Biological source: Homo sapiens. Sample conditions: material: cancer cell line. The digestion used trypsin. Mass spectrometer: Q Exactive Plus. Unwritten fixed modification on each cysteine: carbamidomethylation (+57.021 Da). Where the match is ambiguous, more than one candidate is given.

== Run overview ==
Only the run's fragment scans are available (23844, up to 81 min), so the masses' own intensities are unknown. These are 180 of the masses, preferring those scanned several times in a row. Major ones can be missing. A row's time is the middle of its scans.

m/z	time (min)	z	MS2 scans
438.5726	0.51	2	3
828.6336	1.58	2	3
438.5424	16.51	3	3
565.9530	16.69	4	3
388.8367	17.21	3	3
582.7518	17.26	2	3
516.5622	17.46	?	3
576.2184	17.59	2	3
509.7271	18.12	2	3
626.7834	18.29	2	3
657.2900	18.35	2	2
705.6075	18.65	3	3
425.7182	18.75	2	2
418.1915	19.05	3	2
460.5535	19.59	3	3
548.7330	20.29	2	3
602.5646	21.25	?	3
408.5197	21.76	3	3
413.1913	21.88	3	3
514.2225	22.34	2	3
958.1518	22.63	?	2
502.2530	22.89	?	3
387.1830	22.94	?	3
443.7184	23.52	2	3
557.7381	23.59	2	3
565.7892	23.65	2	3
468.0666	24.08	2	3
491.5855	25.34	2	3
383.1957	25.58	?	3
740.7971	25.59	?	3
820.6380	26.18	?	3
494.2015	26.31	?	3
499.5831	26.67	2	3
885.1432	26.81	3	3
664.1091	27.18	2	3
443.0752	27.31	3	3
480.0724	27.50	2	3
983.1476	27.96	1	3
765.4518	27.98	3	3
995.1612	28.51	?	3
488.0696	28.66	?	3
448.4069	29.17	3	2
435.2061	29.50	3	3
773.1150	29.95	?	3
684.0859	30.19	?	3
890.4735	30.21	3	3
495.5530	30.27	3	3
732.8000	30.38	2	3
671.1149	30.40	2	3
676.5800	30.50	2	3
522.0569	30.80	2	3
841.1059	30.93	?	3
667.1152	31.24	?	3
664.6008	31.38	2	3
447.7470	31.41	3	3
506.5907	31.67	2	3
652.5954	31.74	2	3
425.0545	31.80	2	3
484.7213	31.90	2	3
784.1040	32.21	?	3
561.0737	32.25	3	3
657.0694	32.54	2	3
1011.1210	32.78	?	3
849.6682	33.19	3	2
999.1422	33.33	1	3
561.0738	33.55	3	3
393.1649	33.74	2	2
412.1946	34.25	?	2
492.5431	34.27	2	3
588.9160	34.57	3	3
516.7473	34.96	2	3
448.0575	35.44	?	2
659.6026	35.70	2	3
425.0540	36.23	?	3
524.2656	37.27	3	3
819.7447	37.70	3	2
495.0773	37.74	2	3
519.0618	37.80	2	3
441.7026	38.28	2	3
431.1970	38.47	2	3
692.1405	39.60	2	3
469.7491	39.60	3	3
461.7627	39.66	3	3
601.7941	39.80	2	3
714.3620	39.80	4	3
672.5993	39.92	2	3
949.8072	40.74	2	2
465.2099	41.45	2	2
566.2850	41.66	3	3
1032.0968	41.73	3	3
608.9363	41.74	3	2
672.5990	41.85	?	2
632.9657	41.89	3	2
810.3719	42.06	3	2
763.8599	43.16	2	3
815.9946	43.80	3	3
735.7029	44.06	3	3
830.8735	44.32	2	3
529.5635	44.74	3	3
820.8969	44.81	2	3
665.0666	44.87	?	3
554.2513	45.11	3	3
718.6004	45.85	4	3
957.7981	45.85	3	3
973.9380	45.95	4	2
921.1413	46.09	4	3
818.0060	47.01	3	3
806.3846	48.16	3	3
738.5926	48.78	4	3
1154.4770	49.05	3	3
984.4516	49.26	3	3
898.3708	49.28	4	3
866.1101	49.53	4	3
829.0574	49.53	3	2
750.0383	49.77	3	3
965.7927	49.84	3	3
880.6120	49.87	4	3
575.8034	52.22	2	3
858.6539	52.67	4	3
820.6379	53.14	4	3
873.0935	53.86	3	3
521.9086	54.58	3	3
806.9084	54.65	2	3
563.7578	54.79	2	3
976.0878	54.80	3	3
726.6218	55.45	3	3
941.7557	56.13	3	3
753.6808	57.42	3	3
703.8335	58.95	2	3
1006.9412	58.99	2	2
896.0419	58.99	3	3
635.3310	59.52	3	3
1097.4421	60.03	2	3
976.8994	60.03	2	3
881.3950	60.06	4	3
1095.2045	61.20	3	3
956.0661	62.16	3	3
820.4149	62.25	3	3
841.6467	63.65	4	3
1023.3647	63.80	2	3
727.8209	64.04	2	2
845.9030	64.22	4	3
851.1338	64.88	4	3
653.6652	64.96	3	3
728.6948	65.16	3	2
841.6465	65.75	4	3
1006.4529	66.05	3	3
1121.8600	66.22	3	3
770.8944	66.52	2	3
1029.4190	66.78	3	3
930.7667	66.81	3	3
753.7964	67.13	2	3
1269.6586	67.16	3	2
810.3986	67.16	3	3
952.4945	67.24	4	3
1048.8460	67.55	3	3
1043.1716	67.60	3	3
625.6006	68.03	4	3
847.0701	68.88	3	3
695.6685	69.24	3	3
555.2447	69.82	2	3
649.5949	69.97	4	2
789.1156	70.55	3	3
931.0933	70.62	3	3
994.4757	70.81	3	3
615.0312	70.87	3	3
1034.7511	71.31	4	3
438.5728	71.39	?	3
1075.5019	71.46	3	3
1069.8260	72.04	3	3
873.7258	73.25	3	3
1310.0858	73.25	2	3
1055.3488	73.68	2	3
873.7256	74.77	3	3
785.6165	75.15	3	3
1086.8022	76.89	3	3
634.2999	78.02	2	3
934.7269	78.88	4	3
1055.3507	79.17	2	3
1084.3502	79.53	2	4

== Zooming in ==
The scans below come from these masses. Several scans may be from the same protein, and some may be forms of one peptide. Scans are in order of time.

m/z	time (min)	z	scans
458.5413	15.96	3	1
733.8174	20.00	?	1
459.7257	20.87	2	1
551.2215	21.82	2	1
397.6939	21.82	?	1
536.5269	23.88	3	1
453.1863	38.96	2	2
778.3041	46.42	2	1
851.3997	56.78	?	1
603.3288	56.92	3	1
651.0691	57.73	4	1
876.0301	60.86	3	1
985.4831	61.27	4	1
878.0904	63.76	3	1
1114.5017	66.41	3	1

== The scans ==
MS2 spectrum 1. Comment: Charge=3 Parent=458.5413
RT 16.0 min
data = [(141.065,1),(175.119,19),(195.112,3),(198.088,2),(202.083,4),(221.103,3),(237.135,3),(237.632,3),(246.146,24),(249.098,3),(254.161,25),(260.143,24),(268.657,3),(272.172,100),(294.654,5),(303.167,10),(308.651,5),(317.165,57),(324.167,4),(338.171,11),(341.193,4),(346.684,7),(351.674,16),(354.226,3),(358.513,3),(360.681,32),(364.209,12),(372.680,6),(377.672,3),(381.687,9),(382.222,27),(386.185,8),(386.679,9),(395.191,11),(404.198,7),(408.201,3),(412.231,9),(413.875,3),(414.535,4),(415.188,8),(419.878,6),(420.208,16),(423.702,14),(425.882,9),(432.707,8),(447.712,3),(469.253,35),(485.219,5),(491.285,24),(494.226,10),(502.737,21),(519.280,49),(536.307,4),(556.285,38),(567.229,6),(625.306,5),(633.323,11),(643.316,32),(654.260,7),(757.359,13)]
Explained peaks: 175.119 -> y1 | 272.172 -> y2 | 567.229 -> y5 | 654.260 -> y6 | 254.161 -> b2 | 382.222 -> b3 | 519.280 -> b4 | 260.143 -> b4 2+ | 633.323 -> b5 | 317.165 -> b5 2+ | 360.681 -> b6 2+ | 404.198 -> b7 2+ | 432.707 -> b8 2+ | 341.193 -> y3-H3PO4 | 412.231 -> y4-H3PO4 | 469.253 -> y5-H3PO4 | 556.285 -> y6-H3PO4 | 643.316 -> y7-H3PO4 | 757.359 -> y8-H3PO4 | 447.712 -> y9-H3PO4 2+ | 237.135 -> b2-NH3 | 364.209 -> b3-H2O | 308.651 -> b5-NH3 2+ | 351.674 -> b6-H2O 2+ | 395.191 -> b7-H2O 2+ | 423.702 -> b8-H2O 2+ | 502.737 -> b10-H3PO4 2+ | 354.226 -> a3 | 491.285 -> a4 | 425.882 -> precursor-H3PO4 3+ | 202.083 -> int NS
Possible peptides:
#1 RPQHNSSGAS[Phospho]PR (99%)
From: BUD13 homolog (BUD13, Q9BRD0)

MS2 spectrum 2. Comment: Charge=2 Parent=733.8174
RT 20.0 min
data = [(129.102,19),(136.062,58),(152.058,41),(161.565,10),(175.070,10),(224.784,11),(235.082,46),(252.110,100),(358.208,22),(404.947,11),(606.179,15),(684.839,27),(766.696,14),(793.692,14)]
Explained peaks: 358.208 -> y3 | 252.110 -> b2 | 129.102 -> y1-H2O | 235.082 -> b2-NH3 | 684.839 -> precursor-H3PO4 2+ | 175.070 -> int SS
Possible peptides:
#1 NHSSGTVSATS[Phospho]PNK (20%)
#2 NHS[Phospho]SGTVSATSPNK (15%)
#3 NHSS[Phospho]GTVSATSPNK (10%)
#4 NHSSGTVS[Phospho]ATSPNK (5%)
From: HMG box-containing protein 1 (HBP1, O60381), if the peptide is right

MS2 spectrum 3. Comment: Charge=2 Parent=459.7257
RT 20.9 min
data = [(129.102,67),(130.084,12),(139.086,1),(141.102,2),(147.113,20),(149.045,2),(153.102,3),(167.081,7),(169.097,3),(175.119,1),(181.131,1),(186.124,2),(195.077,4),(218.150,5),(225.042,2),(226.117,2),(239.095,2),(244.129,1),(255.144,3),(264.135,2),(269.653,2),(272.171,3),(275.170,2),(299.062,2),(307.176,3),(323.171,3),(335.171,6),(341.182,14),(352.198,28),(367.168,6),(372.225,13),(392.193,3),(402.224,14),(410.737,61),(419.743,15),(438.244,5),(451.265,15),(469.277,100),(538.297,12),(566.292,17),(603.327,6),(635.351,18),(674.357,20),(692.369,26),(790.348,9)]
Explained peaks: 147.113 -> y1 | 218.150 -> y2 | 275.170 -> y3 | 372.225 -> y4 | 469.277 -> y5 | 367.168 -> y7 2+ | 790.348 -> y8 | 186.124 -> b2 | 129.102 -> y1-H2O | 130.084 -> y1-NH3 | 538.297 -> y6-H3PO4 | 269.653 -> y6-H3PO4 2+ | 635.351 -> y7-H3PO4 | 692.369 -> y8-H3PO4 | 169.097 -> b2-NH3 | 352.198 -> b4-H3PO4 | 603.327 -> b7-H3PO4 | 674.357 -> b8-H3PO4 | 410.737 -> precursor-H3PO4 2+ | 226.117 -> int PGA | 323.171 -> int PPGA
Possible peptides:
#1 KGPS[Phospho]PPGAK (99%)
From: ATPase WRNIP1 (WRNIP1, Q96S55)

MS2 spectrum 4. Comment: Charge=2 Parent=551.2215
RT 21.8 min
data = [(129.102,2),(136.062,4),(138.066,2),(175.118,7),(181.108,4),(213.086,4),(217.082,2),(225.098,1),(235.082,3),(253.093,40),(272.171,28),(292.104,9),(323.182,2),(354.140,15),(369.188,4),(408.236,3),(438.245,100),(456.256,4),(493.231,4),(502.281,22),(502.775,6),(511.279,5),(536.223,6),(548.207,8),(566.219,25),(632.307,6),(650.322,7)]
Explained peaks: 175.118 -> y1 | 272.171 -> y2 | 536.223 -> y4 | 253.093 -> b2 | 354.140 -> b3 | 566.219 -> b5 | 438.245 -> y4-H3PO4 | 650.322 -> y6-H3PO4 | 235.082 -> b2-H2O | 548.207 -> b5-H2O | 225.098 -> a2 | 213.086 -> int PD | 217.082 -> int DT
Possible peptides:
#1 HDTPDPS[Phospho]PR (99%)
From: BUD13 homolog (BUD13, Q9BRD0)

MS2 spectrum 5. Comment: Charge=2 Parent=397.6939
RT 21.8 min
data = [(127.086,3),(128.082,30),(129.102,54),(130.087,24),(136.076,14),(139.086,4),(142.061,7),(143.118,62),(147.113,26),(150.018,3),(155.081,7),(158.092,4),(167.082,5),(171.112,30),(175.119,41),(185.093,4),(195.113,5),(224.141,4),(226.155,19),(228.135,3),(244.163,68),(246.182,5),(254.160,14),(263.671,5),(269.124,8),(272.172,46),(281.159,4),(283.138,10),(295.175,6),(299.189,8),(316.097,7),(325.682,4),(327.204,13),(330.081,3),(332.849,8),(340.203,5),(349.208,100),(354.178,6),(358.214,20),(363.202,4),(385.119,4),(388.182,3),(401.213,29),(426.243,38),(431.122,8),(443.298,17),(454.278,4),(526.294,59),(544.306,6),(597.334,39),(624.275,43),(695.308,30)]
Explained peaks: 147.113 -> y1 | 244.163 -> y2 | 624.275 -> y6 | 695.308 -> y7 | 171.112 -> b2 | 228.135 -> b3 | 129.102 -> y1-H2O | 130.087 -> y1-NH3 | 226.155 -> y2-H2O | 327.204 -> y3-H3PO4 | 526.294 -> y6-H3PO4 | 597.334 -> y7-H3PO4 | 281.159 -> b4-H2O | 143.118 -> a2
Possible peptides:
#1 VAGAAT[Phospho]PK (99%)
From: Histone H1.3 (H1-3, P16402)

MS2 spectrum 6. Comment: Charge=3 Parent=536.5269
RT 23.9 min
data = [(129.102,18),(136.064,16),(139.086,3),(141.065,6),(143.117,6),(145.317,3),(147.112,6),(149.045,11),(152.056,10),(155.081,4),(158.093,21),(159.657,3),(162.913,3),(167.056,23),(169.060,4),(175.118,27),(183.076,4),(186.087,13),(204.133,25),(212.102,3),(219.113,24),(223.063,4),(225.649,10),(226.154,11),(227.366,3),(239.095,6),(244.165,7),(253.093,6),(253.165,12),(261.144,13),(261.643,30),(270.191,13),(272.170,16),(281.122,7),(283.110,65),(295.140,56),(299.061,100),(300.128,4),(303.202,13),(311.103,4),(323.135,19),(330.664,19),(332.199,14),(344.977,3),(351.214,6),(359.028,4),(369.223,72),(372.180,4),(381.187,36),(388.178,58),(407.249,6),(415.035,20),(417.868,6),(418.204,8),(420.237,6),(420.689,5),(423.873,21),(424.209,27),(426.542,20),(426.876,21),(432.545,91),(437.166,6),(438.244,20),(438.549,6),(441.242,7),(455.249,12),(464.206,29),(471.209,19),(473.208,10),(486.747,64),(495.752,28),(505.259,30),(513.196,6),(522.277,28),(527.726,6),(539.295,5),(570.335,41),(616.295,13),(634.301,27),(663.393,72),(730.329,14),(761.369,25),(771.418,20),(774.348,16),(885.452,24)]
Explained peaks: 175.118 -> y1 | 272.170 -> y2 | 369.223 -> y3 | 270.191 -> b2 | 407.249 -> b3 | 522.277 -> b4 | 261.643 -> b4 2+ | 158.093 -> y1-NH3 | 351.214 -> y3-H2O | 438.244 -> y4-H3PO4 | 539.295 -> y5-H3PO4 | 253.165 -> b2-NH3 | 437.166 -> b7-H3PO4 2+
Possible peptides:
#1 IRHDS[Phospho]S[Phospho]DTS[Phospho]PPR (95%)
From: BUD13 homolog (BUD13, Q9BRD0)

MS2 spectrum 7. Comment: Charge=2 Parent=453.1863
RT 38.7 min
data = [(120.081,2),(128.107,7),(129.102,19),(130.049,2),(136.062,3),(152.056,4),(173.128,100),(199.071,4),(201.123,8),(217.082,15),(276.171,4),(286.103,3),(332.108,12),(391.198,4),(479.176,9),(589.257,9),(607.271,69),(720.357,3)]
Explained peaks: none
Possible peptides: none found

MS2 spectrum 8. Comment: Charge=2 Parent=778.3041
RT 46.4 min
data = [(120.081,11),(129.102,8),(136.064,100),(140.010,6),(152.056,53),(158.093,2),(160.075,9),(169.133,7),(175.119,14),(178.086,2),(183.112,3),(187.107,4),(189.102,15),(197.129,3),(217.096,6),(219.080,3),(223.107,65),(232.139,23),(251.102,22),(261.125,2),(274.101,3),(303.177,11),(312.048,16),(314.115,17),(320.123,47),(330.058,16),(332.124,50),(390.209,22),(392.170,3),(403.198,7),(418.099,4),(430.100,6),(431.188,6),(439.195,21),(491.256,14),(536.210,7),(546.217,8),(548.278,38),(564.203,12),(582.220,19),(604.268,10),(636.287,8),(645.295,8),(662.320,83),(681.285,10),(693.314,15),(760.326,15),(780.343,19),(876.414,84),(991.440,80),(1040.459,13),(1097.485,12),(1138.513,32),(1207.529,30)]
Explained peaks: 175.119 -> y1 | 232.139 -> y2 | 303.177 -> y3 | 390.209 -> y4 | 491.256 -> y5 | 548.278 -> y6 | 662.320 -> y7 | 876.414 -> y9 | 991.440 -> y10 | 1138.513 -> y11 | 251.102 -> b2 | 418.099 -> b3 | 158.093 -> y1-NH3 | 645.295 -> y7-NH3 | 760.326 -> y8-NH3 | 1207.529 -> y12-H3PO4 | 604.268 -> y12-H3PO4 2+ | 320.123 -> b3-H3PO4 | 582.220 -> b5-H3PO4 | 681.285 -> b6-H3PO4 | 223.107 -> a2 | 430.100 -> int S[Phospho]FD | 120.081 -> Imm-F
Possible peptides:
#1 SYS[Phospho]FDVDNGTSAGR (99%)
From: a variant or close relative of 3',5'-cyclic-AMP phosphodiesterase 4D (PDE4D, Q08499)

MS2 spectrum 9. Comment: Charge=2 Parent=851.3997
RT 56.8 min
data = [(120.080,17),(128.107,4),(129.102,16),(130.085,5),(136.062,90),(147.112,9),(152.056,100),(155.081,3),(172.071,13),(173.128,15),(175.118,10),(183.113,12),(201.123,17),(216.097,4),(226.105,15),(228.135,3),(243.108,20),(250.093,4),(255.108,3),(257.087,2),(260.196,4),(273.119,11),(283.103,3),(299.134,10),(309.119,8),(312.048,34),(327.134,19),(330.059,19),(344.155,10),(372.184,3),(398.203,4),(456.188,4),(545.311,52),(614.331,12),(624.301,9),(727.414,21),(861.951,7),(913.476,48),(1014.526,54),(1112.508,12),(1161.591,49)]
Explained peaks: 147.112 -> y1 | 260.196 -> y2 | 545.311 -> y5 | 1112.508 -> y10 | 201.123 -> b2 | 372.184 -> b4 | 129.102 -> y1-H2O | 130.085 -> y1-NH3 | 614.331 -> y6-H3PO4 | 727.414 -> y7-H3PO4 | 913.476 -> y9-H3PO4 | 1014.526 -> y10-H3PO4 | 1161.591 -> y11-H3PO4 | 183.113 -> b2-H2O | 173.128 -> a2 | 155.081 -> int PG | 172.071 -> int NG | 216.097 -> int TN | 243.108 -> int NGA | 255.108 -> int TNG-H2O | 273.119 -> int TNG | 344.155 -> int TNGA | 120.080 -> Imm-F
Possible peptides:
#1 VTNGAFTGEIS[Phospho]PGMIK (99%)
From: Triosephosphate isomerase (TPI1, P60174)

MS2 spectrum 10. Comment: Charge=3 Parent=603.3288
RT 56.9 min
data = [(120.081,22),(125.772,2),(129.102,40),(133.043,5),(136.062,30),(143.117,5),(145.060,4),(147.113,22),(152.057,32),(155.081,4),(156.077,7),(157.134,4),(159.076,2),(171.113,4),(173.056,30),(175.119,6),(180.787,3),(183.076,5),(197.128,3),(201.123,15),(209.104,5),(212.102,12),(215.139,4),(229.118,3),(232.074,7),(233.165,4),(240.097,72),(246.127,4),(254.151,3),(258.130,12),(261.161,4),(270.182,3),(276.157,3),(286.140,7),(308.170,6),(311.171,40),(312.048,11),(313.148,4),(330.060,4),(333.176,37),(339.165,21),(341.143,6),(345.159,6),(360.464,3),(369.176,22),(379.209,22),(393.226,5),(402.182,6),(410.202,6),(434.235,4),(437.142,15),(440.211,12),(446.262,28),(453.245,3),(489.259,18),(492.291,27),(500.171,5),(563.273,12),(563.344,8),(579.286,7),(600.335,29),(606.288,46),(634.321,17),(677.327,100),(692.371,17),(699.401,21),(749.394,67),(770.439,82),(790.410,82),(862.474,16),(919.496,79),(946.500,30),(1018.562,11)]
Explained peaks: 147.113 -> y1 | 276.157 -> y2 | 333.176 -> y3 | 446.262 -> y4 | 606.288 -> y5 | 677.327 -> y6 | 339.165 -> y6 2+ | 790.410 -> y7 | 946.500 -> y9 | 171.113 -> b2 | 308.170 -> b3 | 379.209 -> b4 | 492.291 -> b5 | 692.371 -> b7 | 749.394 -> b8 | 862.474 -> b9 | 919.496 -> b10 | 1018.562 -> b11 | 129.102 -> y1-H2O | 143.117 -> a2 | 209.104 -> int AH | 232.074 -> int AC | 270.182 -> int LGV | 345.159 -> int IAC | 393.226 -> int AHAL | 402.182 -> int ACIG | 133.043 -> Imm-C(cam)
Possible peptides:
#1 VAHALAEGLGVIACIGEK (99%)
From: Triosephosphate isomerase (TPI1, P60174)

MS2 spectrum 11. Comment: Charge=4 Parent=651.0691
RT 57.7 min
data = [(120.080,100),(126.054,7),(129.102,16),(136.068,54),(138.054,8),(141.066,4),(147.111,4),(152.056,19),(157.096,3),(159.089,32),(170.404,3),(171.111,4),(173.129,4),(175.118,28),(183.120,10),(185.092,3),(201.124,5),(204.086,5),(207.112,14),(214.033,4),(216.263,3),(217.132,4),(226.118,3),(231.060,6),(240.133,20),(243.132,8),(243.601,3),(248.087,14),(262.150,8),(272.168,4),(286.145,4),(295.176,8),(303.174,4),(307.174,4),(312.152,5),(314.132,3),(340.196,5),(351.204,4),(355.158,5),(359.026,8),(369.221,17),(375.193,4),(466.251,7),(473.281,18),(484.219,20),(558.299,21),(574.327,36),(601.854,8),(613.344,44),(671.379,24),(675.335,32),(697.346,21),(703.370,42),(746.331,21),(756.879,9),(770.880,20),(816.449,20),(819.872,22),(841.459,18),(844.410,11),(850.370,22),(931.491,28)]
Explained peaks: 175.118 -> y1 | 303.174 -> y2 | 473.281 -> y4 | 574.327 -> y5 | 703.370 -> y6 | 816.449 -> y7 | 746.331 -> b14 2+ | 819.872 -> b15 2+ | 295.176 -> b3-H3PO4 | 314.132 -> b6-NH3 2+ | 697.346 -> b14-H3PO4 2+ | 770.880 -> b15-H3PO4 2+ | 844.410 -> b16-H3PO4 2+ | 226.118 -> int GPA | 120.080 -> Imm-F
Possible peptides:
#1 S[Phospho]PKPGPAPHDQELGFFLETGLQR (90%)
From: Tetratricopeptide repeat protein 7B (TTC7B, Q86TV6)

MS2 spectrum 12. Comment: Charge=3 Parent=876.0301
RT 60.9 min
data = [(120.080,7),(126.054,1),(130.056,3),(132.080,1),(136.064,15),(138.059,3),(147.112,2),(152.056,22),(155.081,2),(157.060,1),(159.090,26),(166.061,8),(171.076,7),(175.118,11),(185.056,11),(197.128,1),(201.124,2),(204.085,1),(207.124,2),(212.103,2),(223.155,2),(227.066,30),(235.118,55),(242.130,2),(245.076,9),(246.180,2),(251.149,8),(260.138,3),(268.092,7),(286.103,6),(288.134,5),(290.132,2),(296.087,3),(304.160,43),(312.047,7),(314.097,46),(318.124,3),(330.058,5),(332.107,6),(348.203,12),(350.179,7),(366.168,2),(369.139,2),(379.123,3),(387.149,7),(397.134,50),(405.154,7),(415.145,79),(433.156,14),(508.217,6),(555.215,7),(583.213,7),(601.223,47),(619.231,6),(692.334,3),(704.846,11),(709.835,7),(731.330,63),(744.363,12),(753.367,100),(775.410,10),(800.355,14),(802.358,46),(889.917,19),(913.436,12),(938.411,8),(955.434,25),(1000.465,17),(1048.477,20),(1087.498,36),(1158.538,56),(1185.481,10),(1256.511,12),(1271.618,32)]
Explained peaks: 175.118 -> y1 | 304.160 -> y2 | 731.330 -> y6 | 366.168 -> y6 2+ | 1185.481 -> y10 | 1256.511 -> y11 | 802.358 -> y14 2+ | 245.076 -> b2 | 332.107 -> b3 | 433.156 -> b4 | 619.231 -> b5 | 800.355 -> y7-H3PO4 | 913.436 -> y8-H3PO4 | 1000.465 -> y9-H3PO4 | 1087.498 -> y10-H3PO4 | 1158.538 -> y11-H3PO4 | 1271.618 -> y12-H3PO4 | 704.846 -> y13-H3PO4 2+ | 753.367 -> y14-H3PO4 2+ | 889.917 -> y17-H3PO4 2+ | 955.434 -> y18-H3PO4 2+ | 1048.477 -> y19-H3PO4 2+ | 227.066 -> b2-H2O | 314.097 -> b3-H2O | 415.145 -> b4-H2O | 601.223 -> b5-H2O | 201.124 -> int SL | 207.124 -> int PH-CO | 223.155 -> int HL-CO | 235.118 -> int PH | 251.149 -> int HL | 260.138 -> int TW-CO | 288.134 -> int TW | 290.132 -> int WM-CO | 318.124 -> int WM | 348.203 -> int PHL | 159.090 -> Imm-W
Possible peptides:
#1 [Acetyl]-SDSTWMSADPHLASSLS[Phospho]PSQDER (99%)
From: Nucleolar protein 4-like (NOL4L, Q96MY1)

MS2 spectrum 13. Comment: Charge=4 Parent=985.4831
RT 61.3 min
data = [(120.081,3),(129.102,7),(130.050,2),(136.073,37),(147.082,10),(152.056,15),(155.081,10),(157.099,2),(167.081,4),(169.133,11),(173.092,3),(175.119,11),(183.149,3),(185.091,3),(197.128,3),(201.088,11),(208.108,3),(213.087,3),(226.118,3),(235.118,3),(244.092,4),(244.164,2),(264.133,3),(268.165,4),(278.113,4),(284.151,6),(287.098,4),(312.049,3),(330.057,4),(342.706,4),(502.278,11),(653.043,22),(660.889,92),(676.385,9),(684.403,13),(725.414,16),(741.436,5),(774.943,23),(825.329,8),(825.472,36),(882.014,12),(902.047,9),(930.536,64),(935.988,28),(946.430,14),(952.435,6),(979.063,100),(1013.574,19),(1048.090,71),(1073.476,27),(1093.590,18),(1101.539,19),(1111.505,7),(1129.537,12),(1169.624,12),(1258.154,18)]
Explained peaks: 175.119 -> y1 | 660.889 -> y12 2+ | 725.414 -> y13 2+ | 774.943 -> y14 2+ | 825.472 -> y15 2+ | 882.014 -> y16 2+ | 930.536 -> y17 2+ | 979.063 -> y18 2+ | 653.043 -> y18 3+ | 155.081 -> b2 | 268.165 -> b3 | 1129.537 -> b12 | 1013.574 -> y19-H3PO4 2+ | 1093.590 -> y20-H3PO4 2+ | 1111.505 -> b12-H2O | 157.099 -> int PS-CO | 167.081 -> int PS-H2O | 169.133 -> int PV-CO | 173.092 -> int AT | 185.091 -> int PS | 197.128 -> int PV | 244.092 -> int GGE | 120.081 -> Imm-F
Possible peptides:
#1 GPLSQNGSFGPSPVSGGECS[Phospho]PPLTVEPPVRPLSATLNR (90%)
From: Transport and Golgi organization protein 1 homolog (MIA3, Q5JRA6)

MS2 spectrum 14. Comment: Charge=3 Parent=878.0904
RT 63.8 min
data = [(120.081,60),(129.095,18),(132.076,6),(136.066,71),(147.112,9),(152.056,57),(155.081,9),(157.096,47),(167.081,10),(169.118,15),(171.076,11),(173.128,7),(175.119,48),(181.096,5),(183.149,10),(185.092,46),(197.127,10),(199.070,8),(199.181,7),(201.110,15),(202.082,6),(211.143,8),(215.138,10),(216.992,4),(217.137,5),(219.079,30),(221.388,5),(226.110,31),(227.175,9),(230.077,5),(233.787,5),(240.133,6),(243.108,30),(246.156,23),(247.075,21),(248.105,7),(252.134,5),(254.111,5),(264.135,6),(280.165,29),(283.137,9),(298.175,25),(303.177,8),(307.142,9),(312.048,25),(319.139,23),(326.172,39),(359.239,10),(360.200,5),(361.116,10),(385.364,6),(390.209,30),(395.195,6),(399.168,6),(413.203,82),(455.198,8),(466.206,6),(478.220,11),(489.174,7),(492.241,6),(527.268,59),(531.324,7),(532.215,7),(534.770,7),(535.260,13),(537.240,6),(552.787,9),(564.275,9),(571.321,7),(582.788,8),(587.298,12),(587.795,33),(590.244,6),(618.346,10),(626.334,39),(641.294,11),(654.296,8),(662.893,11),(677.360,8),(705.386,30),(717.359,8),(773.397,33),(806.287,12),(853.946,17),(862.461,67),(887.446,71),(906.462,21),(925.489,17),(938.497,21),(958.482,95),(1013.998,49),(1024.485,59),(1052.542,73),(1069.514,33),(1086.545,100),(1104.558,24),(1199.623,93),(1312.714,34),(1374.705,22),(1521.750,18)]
Explained peaks: 175.119 -> y1 | 303.177 -> y2 | 390.209 -> y3 | 527.268 -> y4 | 264.135 -> y4 2+ | 626.334 -> y5 | 773.397 -> y6 | 887.446 -> y7 | 958.482 -> y8 | 1086.545 -> y9 | 1199.623 -> y10 | 1312.714 -> y11 | 862.461 -> y16 2+ | 185.092 -> b2 | 298.175 -> b3 | 413.203 -> b4 | 641.294 -> b6 | 1069.514 -> y9-NH3 | 534.770 -> y9-H2O 2+ | 535.260 -> y9-NH3 2+ | 853.946 -> y16-NH3 2+ | 167.081 -> b2-H2O | 280.165 -> b3-H2O | 395.195 -> b4-H2O | 492.241 -> b5-H2O | 157.096 -> a2 | 155.081 -> int PG | 183.149 -> int PL-CO | 199.181 -> int LI-CO | 202.082 -> int GSG | 211.143 -> int PL | 227.175 -> int LI | 326.172 -> int PLD | 120.081 -> Imm-F
Possible peptides:
#1 SPLDPMTS[Phospho]PGSGLILQANFVHSQR (90%)
#2 SPLDPMT[Phospho]SPGSGLILQANFVHSQR (10%)
From: 3',5'-cyclic-AMP phosphodiesterase 4D (PDE4D, Q08499)

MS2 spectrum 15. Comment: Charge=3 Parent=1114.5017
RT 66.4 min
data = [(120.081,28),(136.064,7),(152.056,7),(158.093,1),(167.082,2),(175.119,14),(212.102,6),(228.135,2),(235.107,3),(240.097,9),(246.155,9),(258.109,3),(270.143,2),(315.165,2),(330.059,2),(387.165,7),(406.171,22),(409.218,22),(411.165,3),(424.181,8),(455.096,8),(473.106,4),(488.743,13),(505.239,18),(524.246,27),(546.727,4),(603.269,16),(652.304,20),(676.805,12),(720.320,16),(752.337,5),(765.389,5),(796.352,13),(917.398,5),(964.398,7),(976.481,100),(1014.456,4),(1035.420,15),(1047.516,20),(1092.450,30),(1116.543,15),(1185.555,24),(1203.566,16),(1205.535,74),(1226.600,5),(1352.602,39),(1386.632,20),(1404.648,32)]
Explained peaks: 175.119 -> y1 | 246.155 -> y2 | 409.218 -> y3 | 524.246 -> y4 | 652.304 -> y5 | 765.389 -> y6 | 976.481 -> y8 | 488.743 -> y8 2+ | 1047.516 -> y9 | 424.181 -> b4 | 964.398 -> b9 | 1035.420 -> b10 | 1092.450 -> b11 | 546.727 -> b11 2+ | 1205.535 -> b12 | 603.269 -> b12 2+ | 1352.602 -> b13 | 676.805 -> b13 2+ | 720.320 -> b14 2+ | 158.093 -> y1-NH3 | 1116.543 -> y10-H3PO4 | 1203.566 -> y11-H3PO4 | 1404.648 -> y14-H3PO4 | 406.171 -> b4-H2O | 505.239 -> b5-H2O | 212.102 -> int NP | 228.135 -> int NL | 235.107 -> int FS | 315.165 -> int LGGS | 120.081 -> Imm-F
Possible peptides:
#1 [Gln->pyro-Glu]-QNPTVGSHCAGLFSTSVLGGSSS[Phospho]APNLQDYAR (85%)
#2 [Gln->pyro-Glu]-QNPTVGSHCAGLFSTSVLGGSS[Phospho]SAPNLQDYAR (10%)
From: Inositol hexakisphosphate and diphosphoinositol-pentakisphosphate kinase 2 (PPIP5K2, O43314)

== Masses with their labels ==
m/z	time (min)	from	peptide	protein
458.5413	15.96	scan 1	RPQHNSSGAS[Phospho]PR	BUD13
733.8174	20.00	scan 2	NHSSGTVSATS[Phospho]PNK (only a guess)	HBP1, if the peptide is right
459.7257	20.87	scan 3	KGPS[Phospho]PPGAK	WRNIP1
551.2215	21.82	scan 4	HDTPDPS[Phospho]PR	BUD13
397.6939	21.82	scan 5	VAGAAT[Phospho]PK	H1-3
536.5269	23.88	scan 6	IRHDS[Phospho]S[Phospho]DTS[Phospho]PPR	BUD13
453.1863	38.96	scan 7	not assigned	-
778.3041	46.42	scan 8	SYS[Phospho]FDVDNGTSAGR	a variant or close relative of PDE4D
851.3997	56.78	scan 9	VTNGAFTGEIS[Phospho]PGMIK	TPI1
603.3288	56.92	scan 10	VAHALAEGLGVIACIGEK	TPI1
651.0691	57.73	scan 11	S[Phospho]PKPGPAPHDQELGFFLETGLQR	TTC7B
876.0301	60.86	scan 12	[Acetyl]-SDSTWMSADPHLASSLS[Phospho]PSQDER	NOL4L
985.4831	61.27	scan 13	GPLSQNGSFGPSPVSGGECS[Phospho]PPLTVEPPVRPLSATLNR	MIA3
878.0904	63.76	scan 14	SPLDPMTS[Phospho]PGSGLILQANFVHSQR (site uncertain)	PDE4D
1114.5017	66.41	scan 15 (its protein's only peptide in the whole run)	[Gln->pyro-Glu]-QNPTVGSHCAGLFSTSVLGGSSS[Phospho]APNLQDYAR (site uncertain)	PPIP5K2 (rests on one peptide)

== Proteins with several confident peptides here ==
- Scans 1, 4 and 6: 3 peptides of BUD13 homolog (BUD13, Q9BRD0). These scans cover residues 145-153, 180-191 and 205-216 of its 619 residues.
- Scans 8 and 14: 2 peptides of 3',5'-cyclic-AMP phosphodiesterase 4D (PDE4D, Q08499) or of its close relatives.
- Scans 9 and 10: 2 peptides of Triosephosphate isomerase (TPI1, P60174). These scans cover residues 70-85 and 114-131 of its 249 residues.